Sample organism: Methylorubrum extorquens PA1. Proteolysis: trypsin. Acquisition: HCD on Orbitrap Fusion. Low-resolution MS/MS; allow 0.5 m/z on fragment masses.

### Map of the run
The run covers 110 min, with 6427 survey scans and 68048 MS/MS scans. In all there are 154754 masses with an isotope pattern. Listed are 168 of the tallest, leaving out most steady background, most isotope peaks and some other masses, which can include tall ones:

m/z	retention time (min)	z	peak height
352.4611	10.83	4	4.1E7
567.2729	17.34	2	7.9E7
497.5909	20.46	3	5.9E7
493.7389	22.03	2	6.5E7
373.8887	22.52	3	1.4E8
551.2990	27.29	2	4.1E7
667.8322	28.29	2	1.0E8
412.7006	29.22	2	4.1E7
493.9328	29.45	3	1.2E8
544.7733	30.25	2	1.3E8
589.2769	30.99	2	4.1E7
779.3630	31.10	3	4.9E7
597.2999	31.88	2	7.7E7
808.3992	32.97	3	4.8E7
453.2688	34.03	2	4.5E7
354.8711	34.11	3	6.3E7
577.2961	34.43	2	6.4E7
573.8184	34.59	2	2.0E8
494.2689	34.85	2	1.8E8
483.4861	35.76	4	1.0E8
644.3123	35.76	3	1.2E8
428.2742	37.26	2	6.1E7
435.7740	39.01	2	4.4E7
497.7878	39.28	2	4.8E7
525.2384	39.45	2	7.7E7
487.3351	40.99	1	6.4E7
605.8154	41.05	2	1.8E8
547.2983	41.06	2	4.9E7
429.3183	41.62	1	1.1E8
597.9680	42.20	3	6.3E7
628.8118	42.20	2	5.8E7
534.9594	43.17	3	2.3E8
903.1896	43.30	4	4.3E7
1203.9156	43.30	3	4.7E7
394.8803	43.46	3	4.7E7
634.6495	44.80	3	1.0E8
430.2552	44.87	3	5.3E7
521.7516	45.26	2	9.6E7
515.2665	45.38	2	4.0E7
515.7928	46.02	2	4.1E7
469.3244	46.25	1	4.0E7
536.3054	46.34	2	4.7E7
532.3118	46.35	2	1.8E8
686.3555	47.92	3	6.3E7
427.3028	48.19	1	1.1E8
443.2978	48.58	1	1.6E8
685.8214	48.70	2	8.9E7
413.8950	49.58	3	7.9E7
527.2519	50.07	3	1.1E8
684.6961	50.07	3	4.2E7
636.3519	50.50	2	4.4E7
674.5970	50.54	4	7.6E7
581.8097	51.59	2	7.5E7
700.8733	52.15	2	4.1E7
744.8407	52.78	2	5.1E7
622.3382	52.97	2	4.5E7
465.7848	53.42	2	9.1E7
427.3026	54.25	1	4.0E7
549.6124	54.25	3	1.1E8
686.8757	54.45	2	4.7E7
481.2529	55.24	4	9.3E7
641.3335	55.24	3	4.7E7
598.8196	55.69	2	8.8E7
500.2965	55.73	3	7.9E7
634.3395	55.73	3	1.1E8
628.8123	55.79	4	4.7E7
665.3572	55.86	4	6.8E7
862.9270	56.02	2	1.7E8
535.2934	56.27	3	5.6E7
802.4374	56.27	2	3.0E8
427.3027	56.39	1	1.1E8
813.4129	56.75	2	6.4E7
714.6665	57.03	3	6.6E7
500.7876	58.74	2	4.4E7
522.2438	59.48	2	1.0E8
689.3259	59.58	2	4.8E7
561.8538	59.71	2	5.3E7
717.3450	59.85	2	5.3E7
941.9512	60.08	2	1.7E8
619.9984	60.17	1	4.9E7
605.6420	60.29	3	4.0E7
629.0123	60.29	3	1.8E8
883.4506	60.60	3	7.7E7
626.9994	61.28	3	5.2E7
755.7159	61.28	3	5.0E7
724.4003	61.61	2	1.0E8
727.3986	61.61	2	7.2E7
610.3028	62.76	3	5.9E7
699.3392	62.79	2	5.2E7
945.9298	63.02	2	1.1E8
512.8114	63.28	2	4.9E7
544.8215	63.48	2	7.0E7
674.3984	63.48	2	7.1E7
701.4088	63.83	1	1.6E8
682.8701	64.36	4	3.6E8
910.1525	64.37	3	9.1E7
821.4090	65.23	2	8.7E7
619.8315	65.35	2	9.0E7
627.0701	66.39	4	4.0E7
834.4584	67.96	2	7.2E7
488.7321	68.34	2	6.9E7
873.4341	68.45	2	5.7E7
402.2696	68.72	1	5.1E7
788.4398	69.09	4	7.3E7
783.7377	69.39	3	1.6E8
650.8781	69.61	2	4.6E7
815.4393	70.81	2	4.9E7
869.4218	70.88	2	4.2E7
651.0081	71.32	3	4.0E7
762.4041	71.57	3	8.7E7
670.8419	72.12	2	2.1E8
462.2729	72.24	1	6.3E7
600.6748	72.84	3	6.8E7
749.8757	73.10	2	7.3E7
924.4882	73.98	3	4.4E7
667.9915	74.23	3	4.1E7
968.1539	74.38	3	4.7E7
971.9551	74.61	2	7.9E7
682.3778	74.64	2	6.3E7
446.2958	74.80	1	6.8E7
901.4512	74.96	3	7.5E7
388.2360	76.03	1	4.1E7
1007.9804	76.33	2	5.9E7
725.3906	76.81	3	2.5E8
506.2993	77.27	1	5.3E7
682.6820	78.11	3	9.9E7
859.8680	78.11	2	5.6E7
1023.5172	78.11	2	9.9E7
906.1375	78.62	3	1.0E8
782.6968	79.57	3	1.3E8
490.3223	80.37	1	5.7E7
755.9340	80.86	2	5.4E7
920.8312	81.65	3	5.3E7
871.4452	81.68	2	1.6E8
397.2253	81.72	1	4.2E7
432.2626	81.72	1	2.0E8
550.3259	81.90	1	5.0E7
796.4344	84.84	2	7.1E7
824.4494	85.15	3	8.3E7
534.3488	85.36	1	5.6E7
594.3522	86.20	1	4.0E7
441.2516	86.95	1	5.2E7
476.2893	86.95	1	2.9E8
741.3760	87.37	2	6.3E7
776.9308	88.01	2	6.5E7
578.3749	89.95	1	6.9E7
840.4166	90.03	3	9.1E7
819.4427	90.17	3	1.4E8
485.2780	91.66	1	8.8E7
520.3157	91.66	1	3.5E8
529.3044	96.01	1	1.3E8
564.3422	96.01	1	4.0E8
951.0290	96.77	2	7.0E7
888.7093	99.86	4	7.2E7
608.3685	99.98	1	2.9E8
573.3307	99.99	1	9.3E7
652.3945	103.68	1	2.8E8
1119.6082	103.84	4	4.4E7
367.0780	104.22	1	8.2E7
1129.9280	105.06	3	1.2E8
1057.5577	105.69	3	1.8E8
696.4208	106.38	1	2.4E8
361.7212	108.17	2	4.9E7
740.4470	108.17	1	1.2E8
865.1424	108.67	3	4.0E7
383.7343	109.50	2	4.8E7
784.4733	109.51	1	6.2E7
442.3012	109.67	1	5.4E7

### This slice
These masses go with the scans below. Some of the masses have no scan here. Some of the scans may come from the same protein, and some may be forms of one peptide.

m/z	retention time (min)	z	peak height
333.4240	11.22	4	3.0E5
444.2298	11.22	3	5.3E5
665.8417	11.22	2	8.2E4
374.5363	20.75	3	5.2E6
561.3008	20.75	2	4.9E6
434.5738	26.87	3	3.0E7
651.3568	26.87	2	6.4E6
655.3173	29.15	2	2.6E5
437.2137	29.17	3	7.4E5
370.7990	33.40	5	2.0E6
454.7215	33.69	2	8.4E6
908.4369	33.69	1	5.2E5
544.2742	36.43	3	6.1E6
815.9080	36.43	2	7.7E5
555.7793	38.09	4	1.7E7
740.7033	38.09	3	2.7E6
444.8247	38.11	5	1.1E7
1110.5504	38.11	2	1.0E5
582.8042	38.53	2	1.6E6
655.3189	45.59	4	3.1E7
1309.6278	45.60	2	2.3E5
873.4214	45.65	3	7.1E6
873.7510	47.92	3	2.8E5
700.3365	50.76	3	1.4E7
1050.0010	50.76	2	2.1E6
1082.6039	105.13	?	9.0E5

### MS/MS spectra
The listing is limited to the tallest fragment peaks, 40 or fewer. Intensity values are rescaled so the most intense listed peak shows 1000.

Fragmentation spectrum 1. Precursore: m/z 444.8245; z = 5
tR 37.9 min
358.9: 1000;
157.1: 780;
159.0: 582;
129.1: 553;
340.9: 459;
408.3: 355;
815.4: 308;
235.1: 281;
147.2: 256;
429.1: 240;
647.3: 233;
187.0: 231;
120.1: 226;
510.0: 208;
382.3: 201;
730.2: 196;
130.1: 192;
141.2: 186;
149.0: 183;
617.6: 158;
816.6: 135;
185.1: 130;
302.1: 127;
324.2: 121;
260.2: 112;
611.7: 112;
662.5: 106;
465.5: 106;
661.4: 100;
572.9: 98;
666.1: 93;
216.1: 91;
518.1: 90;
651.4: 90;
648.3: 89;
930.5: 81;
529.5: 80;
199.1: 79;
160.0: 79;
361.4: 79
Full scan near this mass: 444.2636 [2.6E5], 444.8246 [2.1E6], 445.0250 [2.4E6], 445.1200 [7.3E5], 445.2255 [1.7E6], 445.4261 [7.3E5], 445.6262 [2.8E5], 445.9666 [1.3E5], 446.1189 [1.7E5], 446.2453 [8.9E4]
Fragment assignments: 147.2 is y1; 260.2 is y2; 647.3 is y5; 324.2 is y5^2+; 815.4 is y7; 408.3 is y7^2+; 465.5 is y8^2+; 529.5 is y9^2+; 572.9 is y10^2+; 666.1 is y12^2+; 730.2 is y13^2+; 617.6 is y16^3+; 185.1 is b2; 129.1 is y1-H2O; 157.1 is a2; 120.1 is imm(F); 648.3 is y5 iso1; 816.6 is y7 iso1
Candidates, best first: {"AIDADFEKADSKNPAHYSIK": 0.99}
From: PepSY domain-containing protein (KEC54_22350, A0AAX3WCC1, Methylorubrum extorquens)

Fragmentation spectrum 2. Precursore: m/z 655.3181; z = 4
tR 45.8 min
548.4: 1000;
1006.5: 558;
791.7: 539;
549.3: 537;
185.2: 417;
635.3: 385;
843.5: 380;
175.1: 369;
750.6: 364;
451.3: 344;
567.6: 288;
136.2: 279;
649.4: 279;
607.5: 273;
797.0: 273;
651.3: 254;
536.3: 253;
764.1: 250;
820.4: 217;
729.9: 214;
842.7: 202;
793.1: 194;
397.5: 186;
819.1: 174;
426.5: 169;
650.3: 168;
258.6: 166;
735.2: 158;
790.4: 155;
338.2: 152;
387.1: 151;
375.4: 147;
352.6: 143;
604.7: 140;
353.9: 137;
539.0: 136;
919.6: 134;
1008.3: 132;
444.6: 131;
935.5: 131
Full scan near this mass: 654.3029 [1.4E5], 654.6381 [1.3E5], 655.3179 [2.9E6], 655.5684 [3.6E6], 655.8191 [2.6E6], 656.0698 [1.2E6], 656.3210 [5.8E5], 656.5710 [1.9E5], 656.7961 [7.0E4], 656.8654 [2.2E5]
Fragment assignments: 175.1 is y1; 451.3 is y3; 548.4 is y4; 790.4 is y6; 919.6 is y7; 1006.5 is y8; 649.4 is y10^2+; 791.7 is y13^2+; 842.7 is y14^2+; 536.3 is b5; 635.3 is b6; 375.4 is b7^2+; 820.4 is b8; 185.2 is a2; 567.6 is b16^3+ or y9^2+; 935.5 is b9 or y16^2+; 136.2 is imm(Y)
Candidates, best first: {"LVEHGVNADTGDLYKSENQPFER": 0.99}
From: PepSY domain-containing protein (KEC54_22350, A0AAX3WCC1, Methylorubrum extorquens)

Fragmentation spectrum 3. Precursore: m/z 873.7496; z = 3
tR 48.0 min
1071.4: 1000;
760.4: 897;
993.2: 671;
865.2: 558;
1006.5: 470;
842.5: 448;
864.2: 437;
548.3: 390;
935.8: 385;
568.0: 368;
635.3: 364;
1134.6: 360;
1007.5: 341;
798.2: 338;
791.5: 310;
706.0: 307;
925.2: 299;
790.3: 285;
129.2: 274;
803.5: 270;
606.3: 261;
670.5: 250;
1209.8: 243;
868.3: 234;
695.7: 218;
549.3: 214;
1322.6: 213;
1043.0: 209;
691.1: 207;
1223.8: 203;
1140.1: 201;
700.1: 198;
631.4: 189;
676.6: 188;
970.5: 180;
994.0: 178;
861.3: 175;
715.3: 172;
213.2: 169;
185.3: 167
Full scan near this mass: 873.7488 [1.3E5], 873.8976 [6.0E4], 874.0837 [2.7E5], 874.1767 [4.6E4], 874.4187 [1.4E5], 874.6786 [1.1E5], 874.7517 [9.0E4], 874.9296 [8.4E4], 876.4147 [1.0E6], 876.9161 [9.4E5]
Against scan 2, the neutral mass is about 0.98 Da heavier. Recurring here: scan 2's b6, y4, y6, y8 and y14^2+.
Fragment assignments: 548.3 is y4; 676.6 is y5; 790.3 is y6; 1006.5 is y8; 1134.6 is y9; 706.0 is y11^2+; 842.5 is y14^2+; 935.8 is y16^2+; 993.2 is y17^2+; 695.7 is y18^3+; 1071.4 is y19^2+; 760.4 is y20^3+; 213.2 is b2; 635.3 is b6; 1209.8 is b12; 1322.6 is b13; 185.3 is a2; 568.0 is y9^2+ or b16^3+; 803.5 is b8-H2O or y21^3+; 1007.5 is y8 iso1
Candidates, best first: {"LVEHGVN(deam)ADTGDLYKSENQPFER": 0.85, "something unlisted": 0.15}
From: PepSY domain-containing protein (KEC54_22350, A0AAX3WCC1, Methylorubrum extorquens)

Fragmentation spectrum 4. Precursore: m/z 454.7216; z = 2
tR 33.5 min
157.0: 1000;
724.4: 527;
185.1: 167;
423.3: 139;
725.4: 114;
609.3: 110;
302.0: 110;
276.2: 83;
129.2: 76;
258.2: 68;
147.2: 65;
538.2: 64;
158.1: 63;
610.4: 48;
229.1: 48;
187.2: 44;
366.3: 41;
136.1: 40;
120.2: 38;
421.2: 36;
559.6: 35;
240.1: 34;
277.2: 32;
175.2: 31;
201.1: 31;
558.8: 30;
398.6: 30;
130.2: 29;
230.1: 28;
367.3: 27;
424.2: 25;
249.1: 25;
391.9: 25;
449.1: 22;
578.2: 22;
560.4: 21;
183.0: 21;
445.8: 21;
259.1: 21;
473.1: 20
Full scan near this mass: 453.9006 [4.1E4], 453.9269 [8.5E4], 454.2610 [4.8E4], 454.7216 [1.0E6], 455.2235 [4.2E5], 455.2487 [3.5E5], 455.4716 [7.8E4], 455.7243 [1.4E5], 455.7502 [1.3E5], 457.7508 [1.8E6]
Fragment assignments: 147.2 is y1; 276.2 is y2; 423.3 is y3; 538.2 is y4; 609.3 is y5; 724.4 is y6; 185.1 is b2; 129.2 is y1-H2O; 258.2 is y2-H2O; 157.0 is a2; 445.8 is precursor-H2O^2+; 120.2 is imm(F); 424.2 is y3 iso1; 610.4 is y5 iso1; 725.4 is y6 iso1
Candidates, best first: {"AIDADFEK": 0.99}
From: PepSY domain-containing protein (KEC54_22350, A0AAX3WCC1, Methylorubrum extorquens)

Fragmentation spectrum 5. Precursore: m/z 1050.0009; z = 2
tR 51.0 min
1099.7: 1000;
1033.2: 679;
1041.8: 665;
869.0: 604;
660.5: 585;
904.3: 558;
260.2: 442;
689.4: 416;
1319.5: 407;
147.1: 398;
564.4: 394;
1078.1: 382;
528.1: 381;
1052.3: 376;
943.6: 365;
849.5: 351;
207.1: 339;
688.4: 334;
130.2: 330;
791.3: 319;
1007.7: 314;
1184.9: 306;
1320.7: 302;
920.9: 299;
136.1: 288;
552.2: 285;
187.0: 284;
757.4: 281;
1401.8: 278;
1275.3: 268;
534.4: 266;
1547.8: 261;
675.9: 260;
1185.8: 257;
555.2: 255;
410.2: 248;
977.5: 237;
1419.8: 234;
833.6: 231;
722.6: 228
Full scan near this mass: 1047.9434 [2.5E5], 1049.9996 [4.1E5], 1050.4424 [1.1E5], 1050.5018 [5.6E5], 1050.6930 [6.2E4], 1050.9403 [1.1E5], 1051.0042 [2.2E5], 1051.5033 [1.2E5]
Fragment assignments: 147.1 is y1; 260.2 is y2; 552.2 is y4; 564.4 is b5; 1319.5 is b12; 660.5 is b12^2+; 1547.8 is b14; 534.4 is y4-H2O; 1419.8 is y12-NH3; 1401.8 is b13-NH3; 207.1 is a2; 1041.8 is precursor-NH3^2+; 136.1 is imm(Y); 1320.7 is b12 iso1
Candidates, best first: {"AYEAEVEREGNAVEYEIK": 0.90}
From: PepSY domain-containing protein (KEC54_22350, A0AAX3WCC1, Methylorubrum extorquens)

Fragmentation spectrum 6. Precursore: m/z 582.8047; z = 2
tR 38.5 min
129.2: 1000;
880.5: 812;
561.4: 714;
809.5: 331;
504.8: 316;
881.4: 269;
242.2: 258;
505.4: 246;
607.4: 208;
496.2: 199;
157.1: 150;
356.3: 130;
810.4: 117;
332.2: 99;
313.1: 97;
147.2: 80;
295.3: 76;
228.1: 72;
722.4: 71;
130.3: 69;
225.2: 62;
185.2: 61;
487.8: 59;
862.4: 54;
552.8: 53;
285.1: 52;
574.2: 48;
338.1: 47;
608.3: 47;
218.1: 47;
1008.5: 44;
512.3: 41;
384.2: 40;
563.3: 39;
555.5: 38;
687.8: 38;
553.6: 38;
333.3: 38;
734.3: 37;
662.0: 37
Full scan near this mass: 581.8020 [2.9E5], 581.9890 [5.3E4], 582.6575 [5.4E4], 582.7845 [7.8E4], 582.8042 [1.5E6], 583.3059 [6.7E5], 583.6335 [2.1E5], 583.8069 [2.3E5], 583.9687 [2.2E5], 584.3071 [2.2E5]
Fragment assignments: 147.2 is y1; 218.1 is y2; 332.2 is y3; 607.4 is y5; 722.4 is y6; 809.5 is y7; 880.5 is y8; 1008.5 is y9; 504.8 is y9^2+; 157.1 is b1; 285.1 is b2; 356.3 is b3; 862.4 is y8-H2O; 338.1 is b3-H2O; 129.2 is a1; 608.3 is y5 iso1; 810.4 is y7 iso1; 881.4 is y8 iso1
Candidates, best first: {"(carb)-LKASDFQNAK": 0.90}
From: PepSY domain-containing protein (KEC54_22350, A0AAX3WCC1, Methylorubrum extorquens)

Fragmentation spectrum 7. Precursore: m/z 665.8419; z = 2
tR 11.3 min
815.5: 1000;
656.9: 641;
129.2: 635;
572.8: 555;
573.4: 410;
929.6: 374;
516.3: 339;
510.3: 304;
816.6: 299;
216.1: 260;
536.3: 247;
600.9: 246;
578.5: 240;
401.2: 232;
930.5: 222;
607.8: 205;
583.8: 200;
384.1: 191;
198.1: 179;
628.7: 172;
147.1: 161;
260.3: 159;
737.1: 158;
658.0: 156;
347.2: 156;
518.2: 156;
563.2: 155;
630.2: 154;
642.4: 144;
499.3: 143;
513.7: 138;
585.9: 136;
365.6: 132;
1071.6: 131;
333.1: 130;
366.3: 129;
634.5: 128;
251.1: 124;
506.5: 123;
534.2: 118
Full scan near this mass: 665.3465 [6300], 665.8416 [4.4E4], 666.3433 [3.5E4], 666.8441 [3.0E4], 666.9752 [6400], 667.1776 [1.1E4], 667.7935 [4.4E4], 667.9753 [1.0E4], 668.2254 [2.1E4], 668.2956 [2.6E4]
Compared with scan 1, the neutral mass is about 889.42 Da lighter. The peaks in common include that scan's y1, y2, y7 and y10^2+.
Fragment assignments: 147.1 is y1; 260.3 is y2; 347.2 is y3; 510.3 is y4; 815.5 is y7; 929.6 is y8; 572.8 is y10^2+; 516.3 is b5; 1071.6 is b10; 536.3 is b10^2+; 129.2 is y1-H2O; 384.1 is b4-H2O; 499.3 is b5-NH3; 656.9 is precursor-H2O^2+; 816.6 is y7 iso1; 930.5 is y8 iso1
Candidates, best first: {"ADSKNPAHYSIK": 0.99}
From: PepSY domain-containing protein (KEC54_22350, A0AAX3WCC1, Methylorubrum extorquens)

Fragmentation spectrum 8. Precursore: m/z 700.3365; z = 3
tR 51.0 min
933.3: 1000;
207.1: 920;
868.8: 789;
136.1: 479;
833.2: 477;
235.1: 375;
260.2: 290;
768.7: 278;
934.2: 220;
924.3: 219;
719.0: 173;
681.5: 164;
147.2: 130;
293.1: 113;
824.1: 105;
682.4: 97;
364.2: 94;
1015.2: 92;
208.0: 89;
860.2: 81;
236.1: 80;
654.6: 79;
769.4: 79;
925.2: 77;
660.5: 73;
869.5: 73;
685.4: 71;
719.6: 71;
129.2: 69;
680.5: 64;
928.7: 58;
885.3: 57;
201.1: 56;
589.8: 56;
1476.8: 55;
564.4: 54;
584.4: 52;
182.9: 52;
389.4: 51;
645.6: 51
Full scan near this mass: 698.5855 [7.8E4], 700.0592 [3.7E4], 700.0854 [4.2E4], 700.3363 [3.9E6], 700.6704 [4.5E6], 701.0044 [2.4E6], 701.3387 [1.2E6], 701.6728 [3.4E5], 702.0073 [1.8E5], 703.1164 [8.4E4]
Same neutral mass as scan 5, at another charge and at about the same time. Shared peaks include scan 5's b5, b12^2+, y1 and y2.
Fragment assignments: 147.2 is y1; 260.2 is y2; 389.4 is y3; 681.5 is y5; 654.6 is y11^2+; 719.0 is y12^2+; 768.7 is y13^2+; 833.2 is y14^2+; 868.8 is y15^2+; 933.3 is y16^2+; 235.1 is b2; 364.2 is b3; 182.9 is b3^2+; 564.4 is b5; 660.5 is b12^2+; 129.2 is y1-H2O; 824.1 is y14-H2O^2+; 207.1 is a2; 924.3 is y16-H2O^2+ or y16-NH3^2+; 136.1 is imm(Y)
Candidates, best first: {"AYEAEVEREGNAVEYEIK": 0.99}
From: PepSY domain-containing protein (KEC54_22350, A0AAX3WCC1, Methylorubrum extorquens)

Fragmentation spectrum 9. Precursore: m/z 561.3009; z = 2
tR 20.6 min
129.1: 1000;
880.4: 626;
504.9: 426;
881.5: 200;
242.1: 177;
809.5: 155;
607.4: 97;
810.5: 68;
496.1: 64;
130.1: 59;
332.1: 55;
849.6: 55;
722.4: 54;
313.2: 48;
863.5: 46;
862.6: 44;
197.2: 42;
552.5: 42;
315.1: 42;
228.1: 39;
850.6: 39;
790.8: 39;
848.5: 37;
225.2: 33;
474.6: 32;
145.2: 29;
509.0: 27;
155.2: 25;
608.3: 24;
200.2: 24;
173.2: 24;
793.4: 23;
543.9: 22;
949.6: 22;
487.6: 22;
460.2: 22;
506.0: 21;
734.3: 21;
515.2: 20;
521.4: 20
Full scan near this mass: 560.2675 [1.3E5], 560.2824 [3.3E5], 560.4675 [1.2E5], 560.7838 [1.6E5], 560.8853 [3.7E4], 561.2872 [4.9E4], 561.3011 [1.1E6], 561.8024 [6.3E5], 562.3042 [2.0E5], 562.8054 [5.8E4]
Compared with scan 6, this peptide measures about 43.01 Da lighter. Recurring here: scan 6's y5, y6, y7, y8 and y9^2+. Shifted by that mass: scan 6's b2 to 242.1, b3 to 313.2.
Fragment assignments: 460.2 is y4; 607.4 is y5; 722.4 is y6; 809.5 is y7; 880.4 is y8; 504.9 is y9^2+; 242.1 is b2; 313.2 is b3; 515.2 is b5; 129.1 is y1-H2O; 200.2 is y2-H2O; 863.5 is y8-NH3; 225.2 is b2-NH3; 608.3 is y5 iso1; 810.5 is y7 iso1; 881.5 is y8 iso1
Candidates, best first: {"LKASDFQNAK": 0.99}
From: PepSY domain-containing protein (KEC54_22350, A0AAX3WCC1, Methylorubrum extorquens)

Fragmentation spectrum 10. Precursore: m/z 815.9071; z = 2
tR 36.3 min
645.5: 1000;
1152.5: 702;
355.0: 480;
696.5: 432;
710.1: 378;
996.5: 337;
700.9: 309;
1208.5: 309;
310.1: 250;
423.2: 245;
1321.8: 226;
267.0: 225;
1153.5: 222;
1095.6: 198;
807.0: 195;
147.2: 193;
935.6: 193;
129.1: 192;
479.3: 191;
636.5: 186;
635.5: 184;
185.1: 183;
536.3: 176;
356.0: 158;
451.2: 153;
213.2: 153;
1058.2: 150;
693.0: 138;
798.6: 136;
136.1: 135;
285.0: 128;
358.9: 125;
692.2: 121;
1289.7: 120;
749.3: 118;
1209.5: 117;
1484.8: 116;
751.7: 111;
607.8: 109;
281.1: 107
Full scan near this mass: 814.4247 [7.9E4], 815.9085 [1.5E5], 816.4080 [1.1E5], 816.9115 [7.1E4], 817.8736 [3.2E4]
Fragment assignments: 147.2 is y1; 310.1 is y2; 423.2 is y3; 696.5 is y6; 996.5 is y9; 1095.6 is y10; 1152.5 is y11; 1289.7 is y12; 645.5 is y12^2+; 710.1 is y13^2+; 213.2 is b2; 479.3 is b4; 536.3 is b5; 635.5 is b6; 749.3 is b7; 935.6 is b9; 1208.5 is b12; 1321.8 is b13; 1484.8 is b14; 129.1 is y1-H2O; 636.5 is y12-H2O^2+; 700.9 is y13-H2O^2+; 185.1 is a2; 451.2 is a4; 807.0 is precursor-H2O^2+; 136.1 is imm(Y); 1153.5 is y11 iso1; 1209.5 is b12 iso1
Candidates, best first: {"LVEHGVNADTGDLYK": 0.99}
From: PepSY domain-containing protein (KEC54_22350, A0AAX3WCC1, Methylorubrum extorquens)

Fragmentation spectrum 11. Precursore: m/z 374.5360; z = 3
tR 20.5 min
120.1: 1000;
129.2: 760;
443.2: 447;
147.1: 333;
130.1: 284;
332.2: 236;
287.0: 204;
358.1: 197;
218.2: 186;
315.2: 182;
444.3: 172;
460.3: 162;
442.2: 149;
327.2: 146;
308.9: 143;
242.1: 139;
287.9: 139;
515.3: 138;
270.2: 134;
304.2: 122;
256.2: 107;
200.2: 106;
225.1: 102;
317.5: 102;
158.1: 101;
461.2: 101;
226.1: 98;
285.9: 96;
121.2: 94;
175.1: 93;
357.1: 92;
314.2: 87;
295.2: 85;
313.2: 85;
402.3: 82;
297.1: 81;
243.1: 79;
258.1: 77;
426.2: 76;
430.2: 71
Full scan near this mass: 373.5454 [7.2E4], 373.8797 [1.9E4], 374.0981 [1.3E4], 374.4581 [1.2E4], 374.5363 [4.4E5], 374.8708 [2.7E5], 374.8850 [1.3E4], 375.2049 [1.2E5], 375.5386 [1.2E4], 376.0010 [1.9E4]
Same neutral mass as scan 9, at another charge and at about the same time. Recurring here: scan 9's b2, b3, b5 and y4.
Fragment assignments: 147.1 is y1; 218.2 is y2; 332.2 is y3; 460.3 is y4; 304.2 is y5^2+; 242.1 is b2; 313.2 is b3; 515.3 is b5; 258.1 is b5^2+; 129.2 is y1-H2O; 314.2 is y3-H2O; 315.2 is y3-NH3; 442.2 is y4-H2O; 443.2 is y4-NH3; 295.2 is b3-H2O; 120.1 is imm(F); 444.3 is y4-NH3 iso1
Candidates, best first: {"LKASDFQNAK": 0.99}
From: PepSY domain-containing protein (KEC54_22350, A0AAX3WCC1, Methylorubrum extorquens)

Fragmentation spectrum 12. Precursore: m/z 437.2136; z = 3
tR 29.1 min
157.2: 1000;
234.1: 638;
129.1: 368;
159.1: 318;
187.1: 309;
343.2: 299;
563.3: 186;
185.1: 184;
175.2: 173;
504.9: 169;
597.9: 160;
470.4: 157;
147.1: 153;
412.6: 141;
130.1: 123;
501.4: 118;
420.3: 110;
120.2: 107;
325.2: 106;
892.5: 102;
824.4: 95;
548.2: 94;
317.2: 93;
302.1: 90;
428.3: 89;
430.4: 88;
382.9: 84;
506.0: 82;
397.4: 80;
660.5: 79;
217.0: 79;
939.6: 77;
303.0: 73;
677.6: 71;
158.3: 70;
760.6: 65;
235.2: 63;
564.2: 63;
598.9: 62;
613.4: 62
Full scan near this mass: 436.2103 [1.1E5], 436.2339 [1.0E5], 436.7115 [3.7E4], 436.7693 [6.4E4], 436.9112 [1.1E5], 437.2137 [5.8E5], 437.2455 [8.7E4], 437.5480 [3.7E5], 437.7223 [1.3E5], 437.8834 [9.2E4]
Against scan 4, this peptide measures about 401.19 Da heavier. Shared peaks include scan 4's b2 and y1. Shifted by that mass: that scan's y3 to 824.4 (y7 here), y4 to 939.6 (y8 here).
Fragment assignments: 147.1 is y1; 234.1 is y2; 175.2 is y3^2+; 420.3 is y4; 548.2 is y5; 824.4 is y7; 412.6 is y7^2+; 939.6 is y8; 470.4 is y8^2+; 563.3 is y10^2+; 185.1 is b2; 317.2 is b6^2+; 129.1 is y1-H2O; 217.0 is y2-NH3; 157.2 is a2; 343.2 is a4; 120.2 is imm(F)
Candidates, best first: {"AIDADFEKADSK": 0.99}
From: PepSY domain-containing protein (KEC54_22350, A0AAX3WCC1, Methylorubrum extorquens)

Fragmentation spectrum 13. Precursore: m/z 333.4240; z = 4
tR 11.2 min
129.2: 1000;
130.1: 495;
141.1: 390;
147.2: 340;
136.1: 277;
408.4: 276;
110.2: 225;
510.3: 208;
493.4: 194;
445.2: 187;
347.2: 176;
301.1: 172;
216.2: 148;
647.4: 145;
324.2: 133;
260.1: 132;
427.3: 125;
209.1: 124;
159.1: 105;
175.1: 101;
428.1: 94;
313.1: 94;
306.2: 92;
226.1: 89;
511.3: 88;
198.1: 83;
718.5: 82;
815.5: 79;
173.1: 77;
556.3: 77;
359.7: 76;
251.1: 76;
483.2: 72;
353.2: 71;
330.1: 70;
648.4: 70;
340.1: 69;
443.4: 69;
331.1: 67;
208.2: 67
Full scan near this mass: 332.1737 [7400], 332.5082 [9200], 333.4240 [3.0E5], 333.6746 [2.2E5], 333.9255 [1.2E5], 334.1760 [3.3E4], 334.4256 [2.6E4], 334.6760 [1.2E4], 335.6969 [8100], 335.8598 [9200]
The same neutral mass as scan 7, in a different charge state and at about the same time. The peaks in common include that scan's y1, y2, y3, y4 and y7.
Fragment assignments: 147.2 is y1; 260.1 is y2; 347.2 is y3; 510.3 is y4; 647.4 is y5; 324.2 is y5^2+; 718.5 is y6; 359.7 is y6^2+; 815.5 is y7; 408.4 is y7^2+; 129.2 is y1-H2O; 330.1 is y3-NH3; 159.1 is a2; 110.2 is imm(H); 136.1 is imm(Y); 511.3 is y4 iso1; 648.4 is y5 iso1
Candidates, best first: {"ADSKNPAHYSIK": 0.99}
From: PepSY domain-containing protein (KEC54_22350, A0AAX3WCC1, Methylorubrum extorquens)

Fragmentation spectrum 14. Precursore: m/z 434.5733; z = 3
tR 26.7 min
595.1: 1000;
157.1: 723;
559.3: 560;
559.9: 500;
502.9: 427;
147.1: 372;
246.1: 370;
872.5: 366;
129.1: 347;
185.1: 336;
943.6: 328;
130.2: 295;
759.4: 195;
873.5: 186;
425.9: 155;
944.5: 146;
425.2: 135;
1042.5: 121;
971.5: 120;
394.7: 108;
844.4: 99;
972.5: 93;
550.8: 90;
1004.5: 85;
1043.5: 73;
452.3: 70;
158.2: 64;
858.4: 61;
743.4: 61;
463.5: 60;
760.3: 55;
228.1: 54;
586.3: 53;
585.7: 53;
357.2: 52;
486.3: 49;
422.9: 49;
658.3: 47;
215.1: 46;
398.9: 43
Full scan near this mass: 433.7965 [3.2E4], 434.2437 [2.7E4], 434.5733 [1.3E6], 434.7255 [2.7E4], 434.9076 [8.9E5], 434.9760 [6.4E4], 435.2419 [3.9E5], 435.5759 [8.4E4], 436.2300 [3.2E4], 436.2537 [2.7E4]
Fragment assignments: 147.1 is y1; 246.1 is y2; 394.7 is y6^2+; 452.3 is y7^2+; 1004.5 is y8; 502.9 is y8^2+; 559.3 is y9^2+; 595.1 is y10^2+; 185.1 is b2; 129.1 is y1-H2O; 228.1 is y2-H2O; 357.2 is y3-H2O; 486.3 is y4-NH3; 157.1 is a2; 550.8 is y9-NH3^2+ or y9-H2O^2+
Candidates, best first: {"LALTDREQEVK": 0.99}
From: PepSY domain-containing protein (KEC54_22350, A0AAX3WCC1, Methylorubrum extorquens)

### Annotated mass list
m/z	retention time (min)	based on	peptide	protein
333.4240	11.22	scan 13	ADSKNPAHYSIK	PepSY domain-containing protein (A0AAX3WCC1)
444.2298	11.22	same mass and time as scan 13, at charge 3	ADSKNPAHYSIK	PepSY domain-containing protein (A0AAX3WCC1)
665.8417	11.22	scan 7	ADSKNPAHYSIK	PepSY domain-containing protein (A0AAX3WCC1)
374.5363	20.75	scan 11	LKASDFQNAK	PepSY domain-containing protein (A0AAX3WCC1)
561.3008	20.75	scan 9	LKASDFQNAK	PepSY domain-containing protein (A0AAX3WCC1)
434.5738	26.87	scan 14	LALTDREQEVK	PepSY domain-containing protein (A0AAX3WCC1)
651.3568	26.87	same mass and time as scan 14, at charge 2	LALTDREQEVK	PepSY domain-containing protein (A0AAX3WCC1)
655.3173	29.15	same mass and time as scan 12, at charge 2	AIDADFEKADSK	PepSY domain-containing protein (A0AAX3WCC1)
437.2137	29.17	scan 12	AIDADFEKADSK	PepSY domain-containing protein (A0AAX3WCC1)
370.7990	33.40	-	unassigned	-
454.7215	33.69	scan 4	AIDADFEK	PepSY domain-containing protein (A0AAX3WCC1)
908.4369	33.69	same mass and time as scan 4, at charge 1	AIDADFEK	PepSY domain-containing protein (A0AAX3WCC1)
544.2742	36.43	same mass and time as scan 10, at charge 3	LVEHGVNADTGDLYK	PepSY domain-containing protein (A0AAX3WCC1)
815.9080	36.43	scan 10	LVEHGVNADTGDLYK	PepSY domain-containing protein (A0AAX3WCC1)
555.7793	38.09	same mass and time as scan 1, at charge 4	AIDADFEKADSKNPAHYSIK	PepSY domain-containing protein (A0AAX3WCC1)
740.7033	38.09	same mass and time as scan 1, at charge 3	AIDADFEKADSKNPAHYSIK	PepSY domain-containing protein (A0AAX3WCC1)
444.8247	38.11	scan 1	AIDADFEKADSKNPAHYSIK	PepSY domain-containing protein (A0AAX3WCC1)
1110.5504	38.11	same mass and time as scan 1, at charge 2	AIDADFEKADSKNPAHYSIK	PepSY domain-containing protein (A0AAX3WCC1)
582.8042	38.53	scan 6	(carb)-LKASDFQNAK	PepSY domain-containing protein (A0AAX3WCC1)
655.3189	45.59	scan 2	LVEHGVNADTGDLYKSENQPFER	PepSY domain-containing protein (A0AAX3WCC1)
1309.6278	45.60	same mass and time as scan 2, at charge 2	LVEHGVNADTGDLYKSENQPFER	PepSY domain-containing protein (A0AAX3WCC1)
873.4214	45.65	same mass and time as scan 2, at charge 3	LVEHGVNADTGDLYKSENQPFER	PepSY domain-containing protein (A0AAX3WCC1)
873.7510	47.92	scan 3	LVEHGVN(deam)ADTGDLYKSENQPFER	PepSY domain-containing protein (A0AAX3WCC1)
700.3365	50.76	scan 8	AYEAEVEREGNAVEYEIK	PepSY domain-containing protein (A0AAX3WCC1)
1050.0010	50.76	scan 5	AYEAEVEREGNAVEYEIK	PepSY domain-containing protein (A0AAX3WCC1)
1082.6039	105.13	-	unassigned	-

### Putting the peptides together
- Scans 1, 2, 3, 4, 5, 6, 7, 8, 9, 10, 11, 12, 13 and 14: 9 peptides of PepSY domain-containing protein (KEC54_22350, A0AAX3WCC1, Methylorubrum extorquens). These scans cover residues 85-104, 112-134, 139-148 and 167-195 of its 205 residues.